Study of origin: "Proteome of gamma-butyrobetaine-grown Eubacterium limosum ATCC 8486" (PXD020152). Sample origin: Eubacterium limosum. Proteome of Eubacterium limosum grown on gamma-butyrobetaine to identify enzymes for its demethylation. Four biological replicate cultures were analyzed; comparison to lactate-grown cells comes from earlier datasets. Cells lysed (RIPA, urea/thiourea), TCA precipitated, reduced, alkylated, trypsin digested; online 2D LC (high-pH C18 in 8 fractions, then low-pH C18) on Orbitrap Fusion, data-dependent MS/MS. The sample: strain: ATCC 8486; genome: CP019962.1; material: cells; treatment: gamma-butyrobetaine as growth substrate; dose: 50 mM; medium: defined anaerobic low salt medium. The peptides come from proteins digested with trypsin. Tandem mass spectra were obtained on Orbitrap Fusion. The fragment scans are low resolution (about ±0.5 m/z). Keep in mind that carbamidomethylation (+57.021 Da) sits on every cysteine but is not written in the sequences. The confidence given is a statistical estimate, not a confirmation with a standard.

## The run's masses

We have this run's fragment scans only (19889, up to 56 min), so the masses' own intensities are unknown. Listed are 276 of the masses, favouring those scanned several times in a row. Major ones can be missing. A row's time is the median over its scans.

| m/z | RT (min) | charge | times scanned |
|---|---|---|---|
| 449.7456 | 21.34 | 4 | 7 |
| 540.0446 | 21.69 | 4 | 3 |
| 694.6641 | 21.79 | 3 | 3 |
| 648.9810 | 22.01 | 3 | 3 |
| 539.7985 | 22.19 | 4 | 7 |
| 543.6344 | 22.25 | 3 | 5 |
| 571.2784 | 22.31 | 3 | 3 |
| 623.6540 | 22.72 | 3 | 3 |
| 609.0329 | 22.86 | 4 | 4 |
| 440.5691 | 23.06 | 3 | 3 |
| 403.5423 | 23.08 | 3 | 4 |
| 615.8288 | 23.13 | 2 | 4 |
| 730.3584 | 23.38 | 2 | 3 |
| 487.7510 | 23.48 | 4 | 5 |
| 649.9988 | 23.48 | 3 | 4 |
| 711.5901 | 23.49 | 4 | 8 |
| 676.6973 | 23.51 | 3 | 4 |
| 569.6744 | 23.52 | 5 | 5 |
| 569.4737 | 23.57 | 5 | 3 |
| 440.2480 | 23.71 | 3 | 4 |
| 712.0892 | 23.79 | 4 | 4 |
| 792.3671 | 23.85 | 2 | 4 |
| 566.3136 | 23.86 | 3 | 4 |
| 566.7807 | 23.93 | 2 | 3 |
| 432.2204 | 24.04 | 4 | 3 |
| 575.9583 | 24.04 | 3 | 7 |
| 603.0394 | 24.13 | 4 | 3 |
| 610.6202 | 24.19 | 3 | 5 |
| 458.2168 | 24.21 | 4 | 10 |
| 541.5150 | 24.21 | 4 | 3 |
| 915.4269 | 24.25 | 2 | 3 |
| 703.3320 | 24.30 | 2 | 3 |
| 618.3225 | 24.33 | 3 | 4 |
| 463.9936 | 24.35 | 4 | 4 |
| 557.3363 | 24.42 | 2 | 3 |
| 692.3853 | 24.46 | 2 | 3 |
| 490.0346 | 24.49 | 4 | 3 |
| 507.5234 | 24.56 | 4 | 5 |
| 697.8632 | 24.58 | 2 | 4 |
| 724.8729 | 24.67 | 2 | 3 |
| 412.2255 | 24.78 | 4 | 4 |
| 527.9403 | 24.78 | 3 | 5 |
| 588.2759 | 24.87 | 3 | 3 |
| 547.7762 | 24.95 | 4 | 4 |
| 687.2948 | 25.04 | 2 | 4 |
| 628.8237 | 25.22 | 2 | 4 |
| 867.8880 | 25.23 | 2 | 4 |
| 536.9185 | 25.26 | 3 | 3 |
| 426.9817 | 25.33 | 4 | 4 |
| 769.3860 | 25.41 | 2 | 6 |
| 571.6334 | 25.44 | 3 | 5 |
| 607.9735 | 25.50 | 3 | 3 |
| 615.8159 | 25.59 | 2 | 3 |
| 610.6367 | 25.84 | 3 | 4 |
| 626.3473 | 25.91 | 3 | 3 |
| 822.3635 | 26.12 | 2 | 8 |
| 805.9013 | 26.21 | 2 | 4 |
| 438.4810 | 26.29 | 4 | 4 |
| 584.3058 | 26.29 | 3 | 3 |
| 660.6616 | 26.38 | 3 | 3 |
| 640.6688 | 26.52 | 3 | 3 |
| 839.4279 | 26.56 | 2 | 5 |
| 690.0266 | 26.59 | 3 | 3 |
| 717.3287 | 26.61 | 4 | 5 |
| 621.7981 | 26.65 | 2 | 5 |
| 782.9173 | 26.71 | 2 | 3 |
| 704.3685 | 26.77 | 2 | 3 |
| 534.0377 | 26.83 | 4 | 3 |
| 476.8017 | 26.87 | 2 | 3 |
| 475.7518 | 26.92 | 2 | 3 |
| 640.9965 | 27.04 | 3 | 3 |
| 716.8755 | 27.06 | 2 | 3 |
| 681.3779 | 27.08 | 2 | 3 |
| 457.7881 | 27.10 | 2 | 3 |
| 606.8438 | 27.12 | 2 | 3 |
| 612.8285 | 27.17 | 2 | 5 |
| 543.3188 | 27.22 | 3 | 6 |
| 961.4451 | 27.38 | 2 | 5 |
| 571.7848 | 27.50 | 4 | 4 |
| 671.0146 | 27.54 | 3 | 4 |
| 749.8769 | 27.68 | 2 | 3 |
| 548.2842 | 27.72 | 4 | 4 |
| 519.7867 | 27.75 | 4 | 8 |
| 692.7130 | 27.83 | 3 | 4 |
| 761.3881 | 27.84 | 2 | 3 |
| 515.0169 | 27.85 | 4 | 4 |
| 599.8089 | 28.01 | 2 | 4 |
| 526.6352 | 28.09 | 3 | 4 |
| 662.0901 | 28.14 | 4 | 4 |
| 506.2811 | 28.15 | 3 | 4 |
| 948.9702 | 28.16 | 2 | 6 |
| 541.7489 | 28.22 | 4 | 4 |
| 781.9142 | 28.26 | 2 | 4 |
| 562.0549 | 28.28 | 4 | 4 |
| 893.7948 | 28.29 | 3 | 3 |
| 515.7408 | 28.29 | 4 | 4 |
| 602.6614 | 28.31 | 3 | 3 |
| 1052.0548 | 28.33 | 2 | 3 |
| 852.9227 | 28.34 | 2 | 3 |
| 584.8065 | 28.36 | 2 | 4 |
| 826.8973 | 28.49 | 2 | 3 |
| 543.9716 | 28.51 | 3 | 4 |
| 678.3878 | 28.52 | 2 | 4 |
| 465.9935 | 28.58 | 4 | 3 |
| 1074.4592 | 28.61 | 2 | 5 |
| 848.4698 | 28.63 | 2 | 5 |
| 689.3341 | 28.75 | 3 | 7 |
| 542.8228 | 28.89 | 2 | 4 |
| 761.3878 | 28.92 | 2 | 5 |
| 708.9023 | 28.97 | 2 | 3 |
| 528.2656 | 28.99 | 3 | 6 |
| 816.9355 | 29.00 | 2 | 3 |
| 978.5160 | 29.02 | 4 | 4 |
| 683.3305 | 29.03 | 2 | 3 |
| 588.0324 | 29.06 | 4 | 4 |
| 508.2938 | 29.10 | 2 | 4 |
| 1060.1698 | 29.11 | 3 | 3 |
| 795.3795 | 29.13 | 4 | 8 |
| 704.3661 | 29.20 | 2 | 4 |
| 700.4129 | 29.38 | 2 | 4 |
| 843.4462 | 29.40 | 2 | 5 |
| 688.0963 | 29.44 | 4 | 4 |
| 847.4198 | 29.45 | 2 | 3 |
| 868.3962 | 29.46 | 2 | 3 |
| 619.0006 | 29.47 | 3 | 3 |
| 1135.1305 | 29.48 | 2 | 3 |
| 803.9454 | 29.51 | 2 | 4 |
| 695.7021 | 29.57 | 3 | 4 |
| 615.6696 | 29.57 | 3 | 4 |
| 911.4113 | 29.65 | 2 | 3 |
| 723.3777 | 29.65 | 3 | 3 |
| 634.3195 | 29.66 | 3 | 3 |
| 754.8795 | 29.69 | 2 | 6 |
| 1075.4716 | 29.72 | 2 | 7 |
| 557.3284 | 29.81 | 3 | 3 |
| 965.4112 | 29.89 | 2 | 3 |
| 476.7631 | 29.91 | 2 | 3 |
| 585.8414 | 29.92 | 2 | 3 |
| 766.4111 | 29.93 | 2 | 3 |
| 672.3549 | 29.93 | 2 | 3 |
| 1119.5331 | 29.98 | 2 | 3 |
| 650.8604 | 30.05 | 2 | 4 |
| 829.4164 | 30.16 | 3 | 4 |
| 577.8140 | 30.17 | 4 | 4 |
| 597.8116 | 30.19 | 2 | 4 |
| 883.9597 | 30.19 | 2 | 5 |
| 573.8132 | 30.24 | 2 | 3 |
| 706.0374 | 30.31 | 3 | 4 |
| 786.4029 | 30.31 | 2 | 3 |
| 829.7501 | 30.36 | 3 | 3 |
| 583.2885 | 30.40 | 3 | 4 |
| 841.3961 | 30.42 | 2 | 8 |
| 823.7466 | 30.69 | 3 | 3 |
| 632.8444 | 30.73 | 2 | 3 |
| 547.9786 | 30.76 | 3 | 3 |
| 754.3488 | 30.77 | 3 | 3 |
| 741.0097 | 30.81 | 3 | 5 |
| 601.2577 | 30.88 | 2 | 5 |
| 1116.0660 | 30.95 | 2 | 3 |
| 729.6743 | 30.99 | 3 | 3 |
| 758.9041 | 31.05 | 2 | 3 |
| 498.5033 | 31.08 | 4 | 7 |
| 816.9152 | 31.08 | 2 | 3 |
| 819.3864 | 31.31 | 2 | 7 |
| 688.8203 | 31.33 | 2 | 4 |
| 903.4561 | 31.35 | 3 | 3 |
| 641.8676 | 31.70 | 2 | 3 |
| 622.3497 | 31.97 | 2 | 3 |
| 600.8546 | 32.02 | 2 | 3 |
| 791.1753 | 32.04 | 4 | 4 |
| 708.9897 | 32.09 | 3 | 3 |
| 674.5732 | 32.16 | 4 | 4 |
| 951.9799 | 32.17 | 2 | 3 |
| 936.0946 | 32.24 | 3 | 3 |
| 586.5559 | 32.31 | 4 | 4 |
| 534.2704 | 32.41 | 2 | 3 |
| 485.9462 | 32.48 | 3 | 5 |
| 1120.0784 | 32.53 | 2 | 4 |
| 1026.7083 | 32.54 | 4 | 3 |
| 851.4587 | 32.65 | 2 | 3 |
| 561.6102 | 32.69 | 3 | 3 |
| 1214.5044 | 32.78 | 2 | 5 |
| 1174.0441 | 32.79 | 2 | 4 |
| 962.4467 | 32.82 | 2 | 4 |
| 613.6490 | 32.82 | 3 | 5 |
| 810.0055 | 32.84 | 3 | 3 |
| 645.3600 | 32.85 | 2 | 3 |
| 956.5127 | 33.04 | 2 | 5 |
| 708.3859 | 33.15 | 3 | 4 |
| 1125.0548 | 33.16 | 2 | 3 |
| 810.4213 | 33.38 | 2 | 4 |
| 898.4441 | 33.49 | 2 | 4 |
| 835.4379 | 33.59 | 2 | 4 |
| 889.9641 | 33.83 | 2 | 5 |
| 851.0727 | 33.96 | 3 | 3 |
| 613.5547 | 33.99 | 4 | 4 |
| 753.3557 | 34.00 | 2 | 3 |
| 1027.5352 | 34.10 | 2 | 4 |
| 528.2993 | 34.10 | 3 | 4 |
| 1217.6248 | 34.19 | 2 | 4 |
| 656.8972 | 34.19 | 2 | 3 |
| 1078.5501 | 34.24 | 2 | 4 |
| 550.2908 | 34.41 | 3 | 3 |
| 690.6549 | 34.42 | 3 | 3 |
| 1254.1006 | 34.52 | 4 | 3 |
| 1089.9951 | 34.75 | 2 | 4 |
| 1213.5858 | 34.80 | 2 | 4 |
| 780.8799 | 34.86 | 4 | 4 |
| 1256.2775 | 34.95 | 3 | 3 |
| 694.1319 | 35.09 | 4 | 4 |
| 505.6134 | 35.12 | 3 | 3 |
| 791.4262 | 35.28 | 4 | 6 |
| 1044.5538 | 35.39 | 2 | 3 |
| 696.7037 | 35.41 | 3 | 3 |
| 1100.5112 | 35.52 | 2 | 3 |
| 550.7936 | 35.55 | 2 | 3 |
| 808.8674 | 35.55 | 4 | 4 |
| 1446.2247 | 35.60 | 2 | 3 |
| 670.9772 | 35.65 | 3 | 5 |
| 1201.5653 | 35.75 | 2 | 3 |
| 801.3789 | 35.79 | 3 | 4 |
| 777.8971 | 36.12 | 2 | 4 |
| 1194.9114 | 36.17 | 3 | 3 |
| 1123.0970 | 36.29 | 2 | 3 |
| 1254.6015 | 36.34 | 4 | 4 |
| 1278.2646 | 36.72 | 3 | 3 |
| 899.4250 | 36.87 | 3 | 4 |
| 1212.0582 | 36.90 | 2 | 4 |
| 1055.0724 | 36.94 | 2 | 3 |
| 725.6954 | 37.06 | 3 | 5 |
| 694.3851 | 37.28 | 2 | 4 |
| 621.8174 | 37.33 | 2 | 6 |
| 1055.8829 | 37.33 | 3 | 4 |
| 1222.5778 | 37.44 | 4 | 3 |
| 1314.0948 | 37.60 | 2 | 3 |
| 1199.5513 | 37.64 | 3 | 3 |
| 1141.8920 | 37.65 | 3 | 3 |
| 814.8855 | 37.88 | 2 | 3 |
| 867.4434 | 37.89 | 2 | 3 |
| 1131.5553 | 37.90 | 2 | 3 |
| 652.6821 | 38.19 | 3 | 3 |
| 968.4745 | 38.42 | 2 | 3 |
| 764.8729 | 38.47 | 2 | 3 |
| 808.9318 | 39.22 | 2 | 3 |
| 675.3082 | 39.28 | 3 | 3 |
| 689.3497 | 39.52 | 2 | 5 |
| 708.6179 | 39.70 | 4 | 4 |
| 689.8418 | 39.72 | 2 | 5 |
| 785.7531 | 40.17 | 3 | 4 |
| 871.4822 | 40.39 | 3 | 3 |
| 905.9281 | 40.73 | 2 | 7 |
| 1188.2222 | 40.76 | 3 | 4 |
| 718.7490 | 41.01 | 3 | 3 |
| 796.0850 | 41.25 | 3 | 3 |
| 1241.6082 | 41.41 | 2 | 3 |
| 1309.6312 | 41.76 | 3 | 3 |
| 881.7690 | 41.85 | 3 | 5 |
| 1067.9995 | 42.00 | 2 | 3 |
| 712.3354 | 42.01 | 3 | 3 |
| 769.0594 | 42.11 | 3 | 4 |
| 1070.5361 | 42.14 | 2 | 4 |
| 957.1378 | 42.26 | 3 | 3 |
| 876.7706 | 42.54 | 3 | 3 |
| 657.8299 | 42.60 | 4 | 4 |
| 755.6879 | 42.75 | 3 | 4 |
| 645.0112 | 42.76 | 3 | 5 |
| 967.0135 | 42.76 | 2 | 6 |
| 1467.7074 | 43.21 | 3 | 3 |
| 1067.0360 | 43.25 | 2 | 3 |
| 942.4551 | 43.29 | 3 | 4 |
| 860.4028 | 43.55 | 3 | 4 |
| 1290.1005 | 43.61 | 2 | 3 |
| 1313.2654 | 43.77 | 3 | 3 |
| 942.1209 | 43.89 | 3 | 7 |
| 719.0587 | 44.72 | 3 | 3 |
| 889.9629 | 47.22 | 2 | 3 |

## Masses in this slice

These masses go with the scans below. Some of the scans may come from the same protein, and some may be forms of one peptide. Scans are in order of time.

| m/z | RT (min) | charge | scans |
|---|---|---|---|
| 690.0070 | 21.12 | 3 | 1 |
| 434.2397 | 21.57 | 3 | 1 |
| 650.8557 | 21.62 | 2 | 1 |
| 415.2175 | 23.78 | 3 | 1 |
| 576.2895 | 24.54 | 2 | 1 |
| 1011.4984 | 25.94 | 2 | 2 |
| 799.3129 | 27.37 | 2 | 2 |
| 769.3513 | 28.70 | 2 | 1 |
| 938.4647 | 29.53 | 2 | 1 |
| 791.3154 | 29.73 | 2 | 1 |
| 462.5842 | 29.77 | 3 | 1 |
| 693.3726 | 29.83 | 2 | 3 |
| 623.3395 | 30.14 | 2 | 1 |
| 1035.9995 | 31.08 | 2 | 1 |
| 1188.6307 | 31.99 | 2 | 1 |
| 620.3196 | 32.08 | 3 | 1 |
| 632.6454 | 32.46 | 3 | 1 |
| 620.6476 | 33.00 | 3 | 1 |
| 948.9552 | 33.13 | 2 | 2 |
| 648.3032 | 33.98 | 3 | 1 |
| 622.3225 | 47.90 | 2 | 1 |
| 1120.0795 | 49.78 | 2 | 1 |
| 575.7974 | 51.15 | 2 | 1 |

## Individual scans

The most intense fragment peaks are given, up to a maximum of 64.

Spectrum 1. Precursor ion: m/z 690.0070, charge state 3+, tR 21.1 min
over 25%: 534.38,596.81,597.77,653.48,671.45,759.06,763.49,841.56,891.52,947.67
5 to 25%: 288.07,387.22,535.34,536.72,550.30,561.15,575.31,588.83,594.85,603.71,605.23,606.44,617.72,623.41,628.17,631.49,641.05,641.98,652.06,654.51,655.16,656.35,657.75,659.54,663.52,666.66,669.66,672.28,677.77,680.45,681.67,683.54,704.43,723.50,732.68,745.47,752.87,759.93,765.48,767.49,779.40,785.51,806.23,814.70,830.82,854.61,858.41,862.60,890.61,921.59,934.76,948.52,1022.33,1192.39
Identified fragments:
* 288.07 = y2 +LR
* 387.22 = y3 +V
* 534.38 = y4 +F
* 605.23 = y5 +A
* 763.49 = y7 +AS
* 862.60 = y15²⁺
* 1022.33 = b8
* 561.15 = b9²⁺ +V
* 1192.39 = b10 +A
* 596.81 = b10²⁺
* 653.48 = b11²⁺ +L
* 732.68 = b13²⁺ +AS
* 841.56 = b15²⁺ +AF
* 723.50 = b13-H2O²⁺
* 759.06 = b14-H2O²⁺
* 947.67 = y9 or b17²⁺
* 535.34 = y4 13C
Matches:
1) IACCEQMEVALASAFVLR | firm, 99%

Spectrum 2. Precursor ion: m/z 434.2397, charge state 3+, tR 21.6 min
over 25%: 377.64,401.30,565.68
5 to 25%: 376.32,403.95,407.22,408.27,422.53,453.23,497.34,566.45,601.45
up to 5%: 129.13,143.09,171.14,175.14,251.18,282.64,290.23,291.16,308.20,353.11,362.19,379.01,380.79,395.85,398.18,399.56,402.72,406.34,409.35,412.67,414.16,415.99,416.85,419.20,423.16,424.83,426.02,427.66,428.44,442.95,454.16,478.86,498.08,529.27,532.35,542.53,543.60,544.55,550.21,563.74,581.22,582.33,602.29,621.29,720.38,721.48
Identified fragments:
* 453.23 = y3 +YDR
* 581.22 = y4 +K
* 565.68 = y9²⁺
* 377.64 = y9³⁺
* 601.45 = y10²⁺ +A
* 401.30 = y10³⁺
* 308.20 = b3 +VAH
* 550.21 = b5 +LE
* 621.29 = b6 +A
* 563.74 = b10²⁺
* 143.09 = a2
* 376.32 = y6²⁺ or b10³⁺
* 497.34 = y8²⁺ or b9-H2O²⁺
* 454.16 = y3 13C
* 582.33 = y4 13C
Matches:
1) VAHLEAVKYDR | firm, 99%

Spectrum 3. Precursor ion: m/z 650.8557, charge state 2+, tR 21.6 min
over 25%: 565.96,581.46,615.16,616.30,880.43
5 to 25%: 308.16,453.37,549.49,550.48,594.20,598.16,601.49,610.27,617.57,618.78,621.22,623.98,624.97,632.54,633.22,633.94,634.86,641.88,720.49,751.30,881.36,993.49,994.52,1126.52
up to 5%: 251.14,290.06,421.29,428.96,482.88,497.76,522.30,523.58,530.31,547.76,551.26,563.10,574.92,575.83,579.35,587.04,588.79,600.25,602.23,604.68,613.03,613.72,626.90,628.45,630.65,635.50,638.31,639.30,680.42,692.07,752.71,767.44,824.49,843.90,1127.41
Same neutral mass as scan 2, in a different charge state and at about the same time. Shared peaks include that scan's b3, b5, b6, y3, y4, y9²⁺ and y10²⁺.
Identified fragments:
* 453.37 = y3 +YDR
* 581.46 = y4 +K
* 680.42 = y5 +V
* 751.30 = y6 +A
* 880.43 = y7 +E
* 993.49 = y8 +L
* 565.96 = y9²⁺ +H
* 601.49 = y10²⁺ +A
* 308.16 = b3 +VAH
* 421.29 = b4 +L
* 550.48 = b5 +E
* 621.22 = b6 +A
* 720.49 = b7 +V
* 1126.52 = b10 +KYD
* 522.30 = a5
* 641.88 = precursor-H2O²⁺
* 881.36 = y7 13C
* 1127.41 = b10 13C
Matches:
1) VAHLEAVKYDR | firm, 99%

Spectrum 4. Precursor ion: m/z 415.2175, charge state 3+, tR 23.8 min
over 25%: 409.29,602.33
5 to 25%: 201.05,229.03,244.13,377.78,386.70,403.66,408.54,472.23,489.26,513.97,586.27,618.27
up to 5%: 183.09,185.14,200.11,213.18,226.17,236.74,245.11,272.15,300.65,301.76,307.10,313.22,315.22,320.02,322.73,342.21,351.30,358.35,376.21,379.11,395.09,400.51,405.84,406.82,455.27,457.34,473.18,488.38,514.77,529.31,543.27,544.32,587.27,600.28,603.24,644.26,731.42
Identified fragments:
* 472.23 = y4
* 543.27 = y5 +A
* 322.73 = y6²⁺ +T
* 200.11 = b2 +AQ
* 351.30 = b7²⁺
* 386.70 = b8²⁺ +A
* 513.97 = y10-H2O²⁺
* 342.21 = b7-H2O²⁺
* 377.78 = b8-H2O²⁺
* 409.29 = precursor-H2O³⁺
* 473.18 = y4 13C
* 544.32 = y5 13C
Matches:
1) AQLSEATAPPMK | firm, 98%

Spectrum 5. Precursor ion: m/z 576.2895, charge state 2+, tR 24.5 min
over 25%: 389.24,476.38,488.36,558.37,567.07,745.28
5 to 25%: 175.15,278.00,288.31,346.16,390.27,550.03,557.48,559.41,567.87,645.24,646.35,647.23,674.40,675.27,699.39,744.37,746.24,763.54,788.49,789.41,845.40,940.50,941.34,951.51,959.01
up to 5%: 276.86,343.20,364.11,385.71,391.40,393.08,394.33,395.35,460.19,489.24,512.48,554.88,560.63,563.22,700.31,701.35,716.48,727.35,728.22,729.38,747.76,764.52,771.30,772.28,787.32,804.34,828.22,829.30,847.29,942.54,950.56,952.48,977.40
Identified fragments:
* 175.15 = y1 +R
* 288.31 = y2 +I
* 389.24 = y3 +T
* 488.36 = y4 +V
* 559.41 = y5 +A
* 674.40 = y6 +N[+0.9840]
* 788.49 = y7 +N
* 951.51 = y8 +Y
* 476.38 = y8²⁺
* 364.11 = b3 +EAY
* 346.16 = b3-H2O
* 460.19 = b4-H2O
* 646.35 = b6-H2O
* 745.28 = b7-H2O
* 567.07 = precursor-H2O²⁺
* 390.27 = y3 13C
* 489.24 = y4 13C
* 746.24 = b7-H2O 13C
* 789.41 = y7 13C
Matches:
1) EAYNN[+0.9840]AVTIR | good, 95%

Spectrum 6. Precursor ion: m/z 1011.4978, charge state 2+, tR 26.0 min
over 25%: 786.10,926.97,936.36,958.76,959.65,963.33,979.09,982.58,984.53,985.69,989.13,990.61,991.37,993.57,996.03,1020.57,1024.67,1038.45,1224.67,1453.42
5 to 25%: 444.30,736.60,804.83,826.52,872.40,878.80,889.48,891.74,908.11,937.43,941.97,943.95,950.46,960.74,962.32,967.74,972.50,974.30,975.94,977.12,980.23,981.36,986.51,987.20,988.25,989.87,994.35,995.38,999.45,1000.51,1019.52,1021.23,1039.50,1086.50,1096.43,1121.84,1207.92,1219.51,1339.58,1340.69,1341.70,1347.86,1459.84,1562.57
Identified fragments:
* 936.36 = y8
* 1096.43 = y9 +C
* 1224.67 = y10 +K
* 1339.58 = y11 +D
* 962.32 = y18²⁺
* 1086.50 = b11
* 1459.84 = b14 +PYI
* 444.30 = y4-H2O
* 937.43 = y8 13C
* 1340.69 = y11 13C
Matches:
1) VAAGAAEIDKCPYITDEAK | good, 90%

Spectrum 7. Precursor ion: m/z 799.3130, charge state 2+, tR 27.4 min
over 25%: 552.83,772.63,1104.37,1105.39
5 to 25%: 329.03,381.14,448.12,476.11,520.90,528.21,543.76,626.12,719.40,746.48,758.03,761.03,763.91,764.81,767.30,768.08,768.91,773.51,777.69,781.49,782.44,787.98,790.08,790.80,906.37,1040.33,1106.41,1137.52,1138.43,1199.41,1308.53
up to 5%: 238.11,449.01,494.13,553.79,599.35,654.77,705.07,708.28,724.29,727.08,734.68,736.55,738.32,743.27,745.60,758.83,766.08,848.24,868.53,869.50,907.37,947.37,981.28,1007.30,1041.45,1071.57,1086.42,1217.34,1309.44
Identified fragments:
* 381.14 = y3 +SM[+15.9949]K
* 528.21 = y4 +F
* 599.35 = y5 +A
* 746.48 = y6 +M[+15.9949]
* 906.37 = y7 +C
* 1007.30 = y8 +T
* 1104.37 = y9 +P
* 552.83 = y9²⁺
* 1308.53 = y11 +GF
* 654.77 = y11²⁺
* 494.13 = b4
* 1217.34 = b10
* 1086.42 = y9-H2O
* 329.03 = b3-H2O
* 476.11 = b4-H2O
* 981.28 = b8-H2O
* 1199.41 = b10-H2O
* 790.08 = precursor-H2O²⁺
* 907.37 = y7 13C
* 1105.39 = y9 13C
* 1309.44 = y11 13C
Matches:
1) ECGFPTCM[+15.9949]AFSM[+15.9949]K | firm, 99%

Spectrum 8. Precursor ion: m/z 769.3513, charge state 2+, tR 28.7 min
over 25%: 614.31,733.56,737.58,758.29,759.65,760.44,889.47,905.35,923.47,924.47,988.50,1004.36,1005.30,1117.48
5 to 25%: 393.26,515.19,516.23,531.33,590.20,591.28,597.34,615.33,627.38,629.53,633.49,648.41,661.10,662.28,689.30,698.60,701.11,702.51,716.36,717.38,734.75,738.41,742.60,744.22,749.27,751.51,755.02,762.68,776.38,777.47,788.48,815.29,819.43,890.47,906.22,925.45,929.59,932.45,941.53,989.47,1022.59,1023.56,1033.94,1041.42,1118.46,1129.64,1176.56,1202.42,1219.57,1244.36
Identified fragments:
* 758.29 = y6
* 905.35 = y7 +M[+15.9949]
* 1004.36 = y8 +V
* 1117.48 = y9 +I
* 633.49 = b6
* 1129.64 = b10
* 1244.36 = b11 +D
* 393.26 = a4
* 760.44 = precursor-H2O²⁺
* 906.22 = y7 13C
* 1005.30 = y8 13C
* 1118.46 = y9 13C
Matches:
1) YGSIIVM[+15.9949]SDM[+15.9949]DFK | firm, 99%

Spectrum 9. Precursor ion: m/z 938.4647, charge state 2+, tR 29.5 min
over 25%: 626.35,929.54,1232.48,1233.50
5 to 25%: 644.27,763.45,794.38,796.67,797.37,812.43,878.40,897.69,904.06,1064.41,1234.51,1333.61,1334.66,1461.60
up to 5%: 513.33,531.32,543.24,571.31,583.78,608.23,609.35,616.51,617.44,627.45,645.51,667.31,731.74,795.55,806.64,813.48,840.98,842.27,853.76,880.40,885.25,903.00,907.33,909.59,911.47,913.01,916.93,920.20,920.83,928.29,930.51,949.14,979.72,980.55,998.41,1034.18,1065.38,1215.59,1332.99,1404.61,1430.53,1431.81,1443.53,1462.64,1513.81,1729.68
Identified fragments:
* 763.45 = y7
* 878.40 = y8 +D
* 1064.41 = y10 +N[+0.9840]A
* 1232.48 = y12 +PA
* 1333.61 = y13 +T
* 1404.61 = y14 +A
* 1461.60 = y15 +G
* 796.67 = y16²⁺ +M
* 543.24 = b6
* 644.27 = b7 +T
* 812.43 = b9 +PA
* 998.41 = b11 +N[+0.9840]A
* 1430.53 = b15
* 1729.68 = b18 +EVA
* 1215.59 = y12-NH3
* 1443.53 = y15-H2O
* 626.35 = b7-H2O
* 794.38 = b9-H2O
* 929.54 = precursor-H2O²⁺
* 627.45 = b7-H2O 13C
* 795.55 = b9-H2O 13C
* 813.48 = b9 13C
* 1065.38 = y10 13C
* 1233.50 = y12 13C
* 1334.66 = y13 13C
* 1462.64 = y15 13C
Matches:
1) GILMGATPAN[+0.9840]ADAM[+15.9949]VEVAK | firm, 98%

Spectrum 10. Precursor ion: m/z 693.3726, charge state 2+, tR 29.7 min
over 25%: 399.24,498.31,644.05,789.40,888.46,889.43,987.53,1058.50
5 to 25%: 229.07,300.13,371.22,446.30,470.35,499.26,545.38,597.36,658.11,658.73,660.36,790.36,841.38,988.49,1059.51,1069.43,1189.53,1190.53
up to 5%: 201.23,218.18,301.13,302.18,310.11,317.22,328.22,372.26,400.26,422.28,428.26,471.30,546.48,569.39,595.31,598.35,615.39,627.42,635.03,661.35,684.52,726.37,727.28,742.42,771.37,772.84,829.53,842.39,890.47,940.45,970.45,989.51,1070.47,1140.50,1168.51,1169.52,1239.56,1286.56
Identified fragments:
* 218.18 = y2 +AK
* 317.22 = y3 +V
* 446.30 = y4 +E
* 545.38 = y5 +V
* 660.36 = y6 +D
* 789.40 = y7 +E
* 888.46 = y8 +V
* 987.53 = y9 +V
* 1058.50 = y10 +A
* 1189.53 = y11 +M
* 595.31 = y11²⁺
* 1286.56 = y12 +P
* 644.05 = y12²⁺
* 328.22 = b3 +VPM
* 399.24 = b4 +A
* 498.31 = b5 +V
* 597.36 = b6 +V
* 726.37 = b7 +E
* 841.38 = b8 +D
* 940.45 = b9 +V
* 1069.43 = b10 +E
* 1168.51 = b11 +V
* 1239.56 = b12 +A
* 428.26 = y4-H2O
* 771.37 = y7-H2O
* 310.11 = b3-H2O
* 300.13 = a3
* 371.22 = a4
* 470.35 = a5
* 569.39 = a6
* 1140.50 = a11
* 684.52 = precursor-H2O²⁺
* 400.26 = b4 13C
* 499.26 = b5 13C
* 546.48 = y5 13C
* 598.35 = b6 13C
* 661.35 = y6 13C
* 727.28 = b7 13C
* 790.36 = y7 13C
* 842.39 = b8 13C
* 889.43 = y8 13C
* 988.49 = y9 13C
* 1059.51 = y10 13C
* 1070.47 = b10 13C
* 1169.52 = b11 13C
* 1190.53 = y11 13C
Matches:
1) VPMAVVEDVEVAK | firm, 99%

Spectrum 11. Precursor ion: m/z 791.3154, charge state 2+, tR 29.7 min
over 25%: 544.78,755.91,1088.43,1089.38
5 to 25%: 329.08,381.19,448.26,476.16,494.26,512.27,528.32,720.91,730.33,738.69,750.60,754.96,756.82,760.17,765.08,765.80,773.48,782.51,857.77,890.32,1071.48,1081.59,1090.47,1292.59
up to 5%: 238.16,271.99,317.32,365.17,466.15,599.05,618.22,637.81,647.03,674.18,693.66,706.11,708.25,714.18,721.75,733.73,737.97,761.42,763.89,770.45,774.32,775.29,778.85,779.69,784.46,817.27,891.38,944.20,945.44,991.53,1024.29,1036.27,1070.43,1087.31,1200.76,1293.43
Against scan 7, the neutral mass is about 16.00 Da lighter. Shared peaks include scan 7's b4, y3 and y4. Shifted by that mass, divided by the ion's charge: scan 7's y6 to 730.33, y7 to 890.32, y8 to 991.53, y9 to 1088.43, y9²⁺ to 544.78.
Identified fragments:
* 381.19 = y3 +SM[+15.9949]K
* 528.32 = y4 +F
* 730.33 = y6 +MA
* 890.32 = y7 +C
* 991.53 = y8 +T
* 1088.43 = y9 +P
* 544.78 = y9²⁺
* 618.22 = y10²⁺ +F
* 1292.59 = y11 +G
* 494.26 = b4
* 1070.43 = y9-H2O
* 1071.48 = y9-NH3
* 271.99 = b2-H2O
* 329.08 = b3-H2O
* 476.16 = b4-H2O
* 674.18 = b6-H2O
* 466.15 = a4
* 782.51 = precursor-H2O²⁺
* 891.38 = y7 13C
* 1089.38 = y9 13C
* 1293.43 = y11 13C
Matches:
1) ECGFPTCMAFSM[+15.9949]K | fair, 80%
2) ECGFPTCM[+15.9949]AFSMK | speculative, 15%
The site of the modification is ambiguous.

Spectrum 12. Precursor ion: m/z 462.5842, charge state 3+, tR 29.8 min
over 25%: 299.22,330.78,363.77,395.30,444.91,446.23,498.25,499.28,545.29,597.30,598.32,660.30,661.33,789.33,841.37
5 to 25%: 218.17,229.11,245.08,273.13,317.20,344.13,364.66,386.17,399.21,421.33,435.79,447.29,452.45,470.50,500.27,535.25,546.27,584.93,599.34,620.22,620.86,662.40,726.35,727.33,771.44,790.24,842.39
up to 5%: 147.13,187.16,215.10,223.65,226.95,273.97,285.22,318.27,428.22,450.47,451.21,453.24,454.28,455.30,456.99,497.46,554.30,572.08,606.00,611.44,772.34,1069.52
The same neutral mass as scan 10, in a different charge state and at about the same time. Shared peaks include that scan's b8, b10, y2, y3, y4, y5, y6 and y7.
Identified fragments:
* 147.13 = y1 +K
* 218.17 = y2 +A
* 317.20 = y3 +V
* 446.23 = y4 +E
* 223.65 = y4²⁺
* 545.29 = y5 +V
* 273.13 = y5²⁺
* 660.30 = y6 +D
* 330.78 = y6²⁺
* 789.33 = y7 +E
* 395.30 = y7²⁺
* 444.91 = y8²⁺ +V
* 399.21 = b4
* 498.25 = b5 +V
* 597.30 = b6 +V
* 726.35 = b7 +E
* 363.77 = b7²⁺
* 841.37 = b8 +D
* 421.33 = b8²⁺
* 1069.52 = b10 +VE
* 535.25 = b10²⁺
* 584.93 = b11²⁺ +V
* 620.22 = b12²⁺ +A
* 428.22 = y4-H2O
* 386.17 = y7-H2O²⁺
* 299.22 = b6²⁺ or y3-H2O
* 447.29 = y4 13C
* 499.28 = b5 13C
* 546.27 = y5 13C
* 598.32 = b6 13C
* 661.33 = y6 13C
* 727.33 = b7 13C
* 790.24 = y7 13C
* 842.39 = b8 13C
Matches:
1) VPMAVVEDVEVAK | firm, 99%

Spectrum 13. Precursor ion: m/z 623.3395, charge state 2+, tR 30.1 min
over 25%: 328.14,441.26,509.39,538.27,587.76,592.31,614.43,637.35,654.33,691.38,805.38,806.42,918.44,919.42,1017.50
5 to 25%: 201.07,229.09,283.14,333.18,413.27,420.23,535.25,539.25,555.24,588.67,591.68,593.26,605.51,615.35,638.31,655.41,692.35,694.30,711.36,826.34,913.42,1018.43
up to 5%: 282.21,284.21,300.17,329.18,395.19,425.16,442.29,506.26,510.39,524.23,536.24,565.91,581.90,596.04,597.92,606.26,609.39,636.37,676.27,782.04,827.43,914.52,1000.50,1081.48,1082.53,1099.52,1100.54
Identified fragments:
* 333.18 = y3 +SVK
* 420.23 = y4 +S
* 535.25 = y5 +D
* 592.31 = y6 +G
* 691.38 = y7 +V
* 805.38 = y8 +N
* 918.44 = y9 +L
* 1017.50 = y10 +V
* 509.39 = y10²⁺
* 565.91 = y11²⁺ +L
* 229.09 = b2 +N[+0.9840]L
* 328.14 = b3 +V
* 441.26 = b4 +L
* 555.24 = b5 +N
* 654.33 = b6 +V
* 711.36 = b7 +G
* 826.34 = b8 +D
* 913.42 = b9 +S
* 1099.52 = b11 +SV
* 538.27 = b5-NH3
* 636.37 = b6-H2O
* 637.35 = b6-NH3
* 694.30 = b7-NH3
* 1081.48 = b11-H2O
* 201.07 = a2
* 300.17 = a3
* 413.27 = a4
* 614.43 = precursor-H2O²⁺
* 442.29 = b4 13C
* 536.24 = y5 13C
* 539.25 = b5-NH3 13C
* 593.26 = y6 13C
* 638.31 = b6-NH3 13C
* 655.41 = b6 13C
* 692.35 = y7 13C
* 806.42 = y8 13C
* 827.43 = b8 13C
* 914.52 = b9 13C
* 919.42 = y9 13C
* 1018.43 = y10 13C
* 1100.54 = b11 13C
Matches:
1) N[+0.9840]LVLNVGDSSVK | firm, 98%

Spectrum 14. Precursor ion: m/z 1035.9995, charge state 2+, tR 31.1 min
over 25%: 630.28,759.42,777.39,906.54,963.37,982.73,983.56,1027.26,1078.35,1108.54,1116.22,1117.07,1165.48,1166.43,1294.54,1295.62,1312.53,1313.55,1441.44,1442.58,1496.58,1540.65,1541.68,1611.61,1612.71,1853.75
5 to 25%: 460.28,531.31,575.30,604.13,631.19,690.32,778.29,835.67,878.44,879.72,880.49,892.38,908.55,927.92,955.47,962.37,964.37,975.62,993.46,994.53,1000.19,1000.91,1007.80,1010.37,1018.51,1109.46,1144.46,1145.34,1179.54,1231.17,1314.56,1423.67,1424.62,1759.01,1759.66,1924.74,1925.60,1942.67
Identified fragments:
* 575.30 = y5
* 690.32 = y6 +D
* 777.39 = y7 +S
* 892.38 = y8 +D
* 963.37 = y9 +A
* 1078.35 = y10 +D
* 1165.48 = y11 +S
* 1312.53 = y12 +F
* 1441.44 = y13 +E
* 1540.65 = y14 +V
* 1611.61 = y15 +A
* 531.31 = b5
* 630.28 = b6 +V
* 759.42 = b7 +E
* 906.54 = b8 +F
* 993.46 = b9 +S
* 1108.54 = b10 +D
* 1179.54 = b11 +A
* 1294.54 = b12 +D
* 1496.58 = b14 +SD
* 1853.75 = b17 +DEI
* 1924.74 = b18 +A
* 878.44 = a8
* 460.28 = b4 or y4
* 1027.26 = precursor-H2O²⁺
* 631.19 = b6 13C
* 778.29 = y7 13C
* 964.37 = y9 13C
* 994.53 = b9 13C
* 1109.46 = b10 13C
* 1166.43 = y11 13C
* 1295.62 = b12 13C
* 1313.55 = y12 13C
* 1442.58 = y13 13C
* 1541.68 = y14 13C
* 1612.71 = y15 13C
* 1925.60 = b18 13C
Matches:
1) KALFAVEFSDADSDDEIAK | firm, 99%

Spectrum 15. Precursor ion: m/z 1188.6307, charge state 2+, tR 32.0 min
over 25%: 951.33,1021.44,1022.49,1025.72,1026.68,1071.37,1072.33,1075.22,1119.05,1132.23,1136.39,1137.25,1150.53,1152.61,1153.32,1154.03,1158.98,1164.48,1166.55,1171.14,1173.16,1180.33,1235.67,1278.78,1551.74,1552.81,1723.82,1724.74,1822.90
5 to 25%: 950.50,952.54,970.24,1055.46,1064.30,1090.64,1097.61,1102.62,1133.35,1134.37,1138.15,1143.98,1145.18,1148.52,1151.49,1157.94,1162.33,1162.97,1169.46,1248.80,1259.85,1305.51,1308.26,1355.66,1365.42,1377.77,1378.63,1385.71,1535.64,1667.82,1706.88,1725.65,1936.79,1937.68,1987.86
Identified fragments:
* 950.50 = y8
* 1021.44 = y9 +A
* 1150.53 = y10 +E
* 1278.78 = y11 +K
* 1377.77 = y12 +V
* 1551.74 = y14 +SS
* 1723.82 = y16 +GD
* 1822.90 = y17 +V
* 1936.79 = y18 +N
* 1025.72 = y19²⁺ +L
* 1075.22 = y20²⁺ +V
* 1355.66 = b13
* 1987.86 = b19
* 1022.49 = y9 13C
* 1151.49 = y10 13C
* 1378.63 = y12 13C
* 1552.81 = y14 13C
* 1724.74 = y16 13C
* 1937.68 = y18 13C
Matches:
1) NLVLNVGDSSVKEAYNNAVTIR | firm, 99%

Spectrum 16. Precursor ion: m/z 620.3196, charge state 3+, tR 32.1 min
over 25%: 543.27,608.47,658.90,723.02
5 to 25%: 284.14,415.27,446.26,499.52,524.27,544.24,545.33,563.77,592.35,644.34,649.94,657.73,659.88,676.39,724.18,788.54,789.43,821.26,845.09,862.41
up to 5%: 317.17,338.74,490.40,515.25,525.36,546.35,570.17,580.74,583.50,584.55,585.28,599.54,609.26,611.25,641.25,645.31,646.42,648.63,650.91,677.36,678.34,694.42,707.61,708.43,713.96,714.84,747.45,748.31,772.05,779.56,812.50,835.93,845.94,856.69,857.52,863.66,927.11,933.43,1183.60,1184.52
Relative to scan 9, this peptide measures about 16.98 Da lighter. Shared peaks include that scan's b6 and b7. Shifted by that mass, divided by the ion's charge: scan 9's y16²⁺ to 788.54.
Identified fragments:
* 317.17 = y3 +VAK
* 446.26 = y4 +E
* 545.33 = y5 +V
* 676.39 = y6 +M
* 338.74 = y6²⁺
* 747.45 = y7 +A
* 862.41 = y8 +D
* 933.43 = y9 +A
* 524.27 = y10²⁺ +N
* 608.47 = y12²⁺ +PA
* 658.90 = y13²⁺ +T
* 694.42 = y14²⁺ +A
* 723.02 = y15²⁺ +G
* 788.54 = y16²⁺ +M
* 845.09 = y17²⁺ +L
* 284.14 = b3 +GIL
* 415.27 = b4 +M
* 543.27 = b6 +GA
* 644.34 = b7 +T
* 499.52 = b11²⁺
* 1183.60 = b13 +DA
* 592.35 = b13²⁺
* 772.05 = b16²⁺ +MVE
* 649.94 = y13-H2O²⁺
* 544.24 = b6 13C
* 546.35 = y5 13C
* 645.31 = b7 13C
* 677.36 = y6 13C
* 1184.52 = b13 13C
Matches:
1) GILMGATPANADAMVEVAK | firm, 99%

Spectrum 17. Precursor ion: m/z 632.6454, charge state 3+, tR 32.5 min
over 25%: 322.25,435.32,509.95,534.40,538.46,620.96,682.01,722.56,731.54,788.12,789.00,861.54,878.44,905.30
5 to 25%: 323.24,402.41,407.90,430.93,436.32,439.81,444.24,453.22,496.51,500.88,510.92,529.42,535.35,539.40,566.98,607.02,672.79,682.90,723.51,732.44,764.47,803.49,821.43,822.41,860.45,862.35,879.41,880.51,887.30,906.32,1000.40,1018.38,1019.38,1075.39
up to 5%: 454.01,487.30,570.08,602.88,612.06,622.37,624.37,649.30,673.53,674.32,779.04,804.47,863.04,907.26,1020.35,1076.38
Identified fragments:
* 322.25 = y2 +FR
* 435.32 = y3 +L
* 534.40 = y4 +V
* 764.47 = y6 +ET
* 821.43 = y7 +G
* 878.44 = y8 +G
* 439.81 = y8²⁺
* 444.24 = b5
* 674.32 = b7 +TE
* 905.30 = b9 +CA
* 453.22 = b9²⁺
* 1018.38 = b10 +L
* 509.95 = b10²⁺
* 1075.39 = b11 +G
* 538.46 = b11²⁺
* 566.98 = b12²⁺ +G
* 682.01 = b14²⁺ +ET
* 731.54 = b15²⁺ +V
* 788.12 = b16²⁺ +L
* 861.54 = b17²⁺ +F
* 803.49 = y7-H2O
* 860.45 = y8-H2O
* 487.30 = y9-H2O²⁺
* 887.30 = b9-H2O
* 1000.40 = b10-H2O
* 672.79 = b14-H2O²⁺
* 722.56 = b15-H2O²⁺
* 436.32 = y3 13C
* 535.35 = y4 13C
* 804.47 = y7-H2O 13C
* 822.41 = y7 13C
* 879.41 = y8 13C
* 906.32 = b9 13C
* 1019.38 = b10 13C
* 1076.38 = b11 13C
Matches:
1) IGTGDTECALGGETVLFR | firm, 99%

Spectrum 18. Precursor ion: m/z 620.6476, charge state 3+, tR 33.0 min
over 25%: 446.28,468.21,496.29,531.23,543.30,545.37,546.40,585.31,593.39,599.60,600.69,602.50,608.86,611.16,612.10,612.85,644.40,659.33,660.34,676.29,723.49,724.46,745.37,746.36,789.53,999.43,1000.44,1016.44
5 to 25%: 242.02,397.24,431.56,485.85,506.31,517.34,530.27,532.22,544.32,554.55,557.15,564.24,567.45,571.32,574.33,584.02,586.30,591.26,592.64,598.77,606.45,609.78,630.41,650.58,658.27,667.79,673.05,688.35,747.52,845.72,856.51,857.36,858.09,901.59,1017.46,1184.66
Compared with scan 16, this peptide measures about 0.98 Da heavier. The peaks in common include scan 16's b6, b7, y4, y5, y6, y12²⁺, y13²⁺ and y15²⁺.
Identified fragments:
* 446.28 = y4
* 545.37 = y5 +V
* 676.29 = y6 +M
* 608.86 = y12²⁺
* 659.33 = y13²⁺ +T
* 723.49 = y15²⁺ +GA
* 845.72 = y17²⁺ +LM
* 543.30 = b6
* 644.40 = b7 +T
* 557.15 = b12²⁺
* 1184.66 = b13 +A
* 857.36 = b18²⁺
* 397.24 = b4-H2O
* 584.02 = b13-H2O²⁺
* 658.27 = b14²⁺ or y6-H2O
Matches:
1) GILMGATPAN[+0.9840]ADAMVEVAK | good, 95%

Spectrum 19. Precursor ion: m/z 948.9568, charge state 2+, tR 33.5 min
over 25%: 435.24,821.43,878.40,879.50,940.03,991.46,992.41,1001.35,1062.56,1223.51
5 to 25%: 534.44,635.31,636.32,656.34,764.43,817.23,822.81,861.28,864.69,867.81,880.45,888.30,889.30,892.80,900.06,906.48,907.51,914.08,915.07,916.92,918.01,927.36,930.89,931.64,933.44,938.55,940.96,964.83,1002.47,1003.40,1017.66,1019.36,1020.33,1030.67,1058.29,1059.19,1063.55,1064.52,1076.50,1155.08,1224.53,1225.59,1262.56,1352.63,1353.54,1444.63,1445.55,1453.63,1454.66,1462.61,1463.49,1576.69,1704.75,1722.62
Identified fragments: -
Matches: none found

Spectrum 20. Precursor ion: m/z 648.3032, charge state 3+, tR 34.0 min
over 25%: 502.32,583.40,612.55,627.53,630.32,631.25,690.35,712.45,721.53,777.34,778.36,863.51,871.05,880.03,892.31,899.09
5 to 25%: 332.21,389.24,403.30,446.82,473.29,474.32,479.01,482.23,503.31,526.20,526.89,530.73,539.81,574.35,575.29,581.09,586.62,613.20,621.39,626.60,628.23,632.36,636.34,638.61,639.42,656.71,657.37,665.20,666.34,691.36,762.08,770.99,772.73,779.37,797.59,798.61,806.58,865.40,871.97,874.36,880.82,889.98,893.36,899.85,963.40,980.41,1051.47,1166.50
Against scan 14, this peptide measures about 128.10 Da lighter. Shared peaks include that scan's y5, y6, y7, y8 and y9. Shifted by that mass: that scan's b5 to 403.30 (b4 here), b6 to 502.32 (b5 here), b7 to 631.25 (b6 here), b8 to 778.36 (b7 here), b9 to 865.40 (b8 here).
Identified fragments:
* 575.29 = y5
* 690.35 = y6 +D
* 777.34 = y7 +S
* 389.24 = y7²⁺
* 892.31 = y8 +D
* 446.82 = y8²⁺
* 963.40 = y9 +A
* 539.81 = y10²⁺ +D
* 583.40 = y11²⁺ +S
* 656.71 = y12²⁺ +F
* 721.53 = y13²⁺ +E
* 770.99 = y14²⁺ +V
* 880.03 = y16²⁺ +FA
* 332.21 = b3 +ALF
* 403.30 = b4 +A
* 502.32 = b5 +V
* 631.25 = b6 +E
* 778.36 = b7 +F
* 865.40 = b8 +S
* 980.41 = b9 +D
* 1051.47 = b10 +A
* 526.20 = b10²⁺
* 1166.50 = b11 +D
* 627.53 = b12²⁺ +S
* 863.51 = b16²⁺
* 899.09 = b17²⁺ +A
* 874.36 = y8-H2O
* 473.29 = y9-H2O²⁺
* 530.73 = y10-H2O²⁺
* 889.98 = b17-H2O²⁺
* 474.32 = a5
* 503.31 = b5 13C
* 632.36 = b6 13C
* 691.36 = y6 13C
* 779.37 = b7 13C
* 893.36 = y8 13C
Matches:
1) ALFAVEFSDADSDDEIAK | firm, 99%

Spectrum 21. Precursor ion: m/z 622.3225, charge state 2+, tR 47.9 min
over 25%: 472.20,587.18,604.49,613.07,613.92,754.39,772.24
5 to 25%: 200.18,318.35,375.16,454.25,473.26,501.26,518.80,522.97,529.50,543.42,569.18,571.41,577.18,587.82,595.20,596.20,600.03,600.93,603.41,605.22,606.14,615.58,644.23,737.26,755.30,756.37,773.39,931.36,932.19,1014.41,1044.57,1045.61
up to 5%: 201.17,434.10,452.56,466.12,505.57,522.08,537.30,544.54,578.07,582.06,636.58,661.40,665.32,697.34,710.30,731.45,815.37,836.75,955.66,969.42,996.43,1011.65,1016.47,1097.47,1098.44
The same neutral mass as scan 4, at another charge, but 24 min later. Recurring here: scan 4's b2, y4 and y5.
Identified fragments:
* 375.16 = y3 +PMK
* 472.20 = y4 +P
* 543.42 = y5 +A
* 644.23 = y6 +T
* 931.36 = y9 +SEA
* 1044.57 = y10 +L
* 587.18 = y11²⁺ +Q
* 200.18 = b2 +AQ
* 772.24 = b8
* 1097.47 = b11 +PPM
* 454.25 = y4-H2O
* 697.34 = y7-H2O
* 754.39 = b8-H2O
* 501.26 = a5
* 613.07 = precursor-H2O²⁺
* 473.26 = y4 13C
* 773.39 = b8 13C
* 932.19 = y9 13C
* 1045.61 = y10 13C
Matches:
1) AQLSEATAPPMK | firm, 99%

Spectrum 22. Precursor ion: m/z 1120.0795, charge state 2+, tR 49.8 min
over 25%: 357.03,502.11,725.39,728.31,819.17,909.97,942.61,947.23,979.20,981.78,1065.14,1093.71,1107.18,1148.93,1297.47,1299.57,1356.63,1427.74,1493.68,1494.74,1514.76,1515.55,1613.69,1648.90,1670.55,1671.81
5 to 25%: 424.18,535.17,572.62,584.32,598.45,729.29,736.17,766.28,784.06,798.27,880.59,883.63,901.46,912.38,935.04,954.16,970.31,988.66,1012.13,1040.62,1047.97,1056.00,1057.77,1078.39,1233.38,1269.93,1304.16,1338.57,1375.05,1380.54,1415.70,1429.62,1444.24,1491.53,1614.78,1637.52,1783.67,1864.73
Identified fragments:
* 728.31 = y6
* 970.31 = y8 +EL
* 1299.57 = y11 +SIE
* 1356.63 = y12 +G
* 1427.74 = y13 +A
* 1514.76 = y14 +S
* 1613.69 = y15 +V
* 1670.55 = y16 +G
* 1783.67 = y17 +L
* 357.03 = b4
* 725.39 = b8
* 1648.90 = b17
* 1338.57 = y12-H2O
* 1380.54 = b15-H2O
* 1493.68 = b16-H2O
* 598.45 = a7
* 883.63 = b10 or y17-H2O²⁺
* 1494.74 = b16-H2O 13C
* 1614.78 = y15 13C
Matches:
1) AADVVLGVSAGSIEELHDTVEK | firm, 99%

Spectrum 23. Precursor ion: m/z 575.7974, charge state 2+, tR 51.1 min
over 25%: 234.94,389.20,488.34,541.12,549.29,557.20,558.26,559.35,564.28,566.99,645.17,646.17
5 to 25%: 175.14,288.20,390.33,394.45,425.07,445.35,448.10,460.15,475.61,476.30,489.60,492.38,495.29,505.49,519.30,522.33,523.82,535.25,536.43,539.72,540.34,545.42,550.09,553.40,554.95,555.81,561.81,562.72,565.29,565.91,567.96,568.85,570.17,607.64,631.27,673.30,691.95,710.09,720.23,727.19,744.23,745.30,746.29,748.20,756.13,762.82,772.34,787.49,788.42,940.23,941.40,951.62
Compared with scan 5, this peptide measures about 0.98 Da lighter. The peaks in common include that scan's y1, y2, y3, y4 and y5.
Identified fragments:
* 175.14 = y1 +R
* 288.20 = y2 +I
* 389.20 = y3 +T
* 488.34 = y4 +V
* 559.35 = y5 +A
* 673.30 = y6 +N
* 787.49 = y7 +N
* 394.45 = y7²⁺
* 460.15 = b4-H2O
* 744.23 = b7-H2O
* 745.30 = b7-NH3
* 566.99 = precursor-H2O²⁺
* 390.33 = y3 13C
* 746.29 = b7-NH3 13C
Matches:
1) EAYNNAVTIR | firm, 99%

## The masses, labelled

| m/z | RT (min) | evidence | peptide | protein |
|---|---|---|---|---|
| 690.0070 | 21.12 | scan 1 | IACCEQMEVALASAFVLR | acsC |
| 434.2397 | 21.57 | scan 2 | VAHLEAVKYDR | acsC |
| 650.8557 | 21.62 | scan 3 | VAHLEAVKYDR | acsC |
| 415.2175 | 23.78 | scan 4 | AQLSEATAPPMK | acsC |
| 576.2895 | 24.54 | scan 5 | EAYNN[+0.9840]AVTIR | acsC |
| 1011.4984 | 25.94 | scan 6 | VAAGAAEIDKCPYITDEAK | acsC |
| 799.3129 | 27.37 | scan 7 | ECGFPTCM[+15.9949]AFSM[+15.9949]K | acsC |
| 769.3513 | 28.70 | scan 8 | YGSIIVM[+15.9949]SDM[+15.9949]DFK | acsC |
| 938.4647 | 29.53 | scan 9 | GILMGATPAN[+0.9840]ADAM[+15.9949]VEVAK | acsC |
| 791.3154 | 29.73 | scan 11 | ECGFPTCMAFSM[+15.9949]K (site uncertain) | acsC |
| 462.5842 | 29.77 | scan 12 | VPMAVVEDVEVAK | acsC |
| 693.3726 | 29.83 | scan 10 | VPMAVVEDVEVAK | acsC |
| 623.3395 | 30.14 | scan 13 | N[+0.9840]LVLNVGDSSVK | acsC |
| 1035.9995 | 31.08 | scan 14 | KALFAVEFSDADSDDEIAK | acsC |
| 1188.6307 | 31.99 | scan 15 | NLVLNVGDSSVKEAYNNAVTIR | acsC |
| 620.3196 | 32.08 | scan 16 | GILMGATPANADAMVEVAK | acsC |
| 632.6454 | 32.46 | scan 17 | IGTGDTECALGGETVLFR | acsC |
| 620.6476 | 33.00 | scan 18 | GILMGATPAN[+0.9840]ADAMVEVAK | acsC |
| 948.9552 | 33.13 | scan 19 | not assigned | - |
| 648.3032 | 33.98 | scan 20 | ALFAVEFSDADSDDEIAK | acsC |
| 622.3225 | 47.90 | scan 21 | AQLSEATAPPMK | acsC |
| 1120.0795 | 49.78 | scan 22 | AADVVLGVSAGSIEELHDTVEK | acsC |
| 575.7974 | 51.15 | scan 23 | EAYNNAVTIR | acsC |

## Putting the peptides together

- Scans 1, 2, 3, 4, 5, 6, 7, 8, 9, 10, 11, 12, 13, 14, 15, 16, 17, 18, 20, 21, 22 and 23: 15 peptides of Acetyl-CoA decarbonylase/synthase complex subunit gamma (acsC, A0AAC9W2C6). These scans cover residues 19-62, 66-83, 91-109, 111-121, 155-167, 178-218, 226-247 and 269-299 of its 448 residues.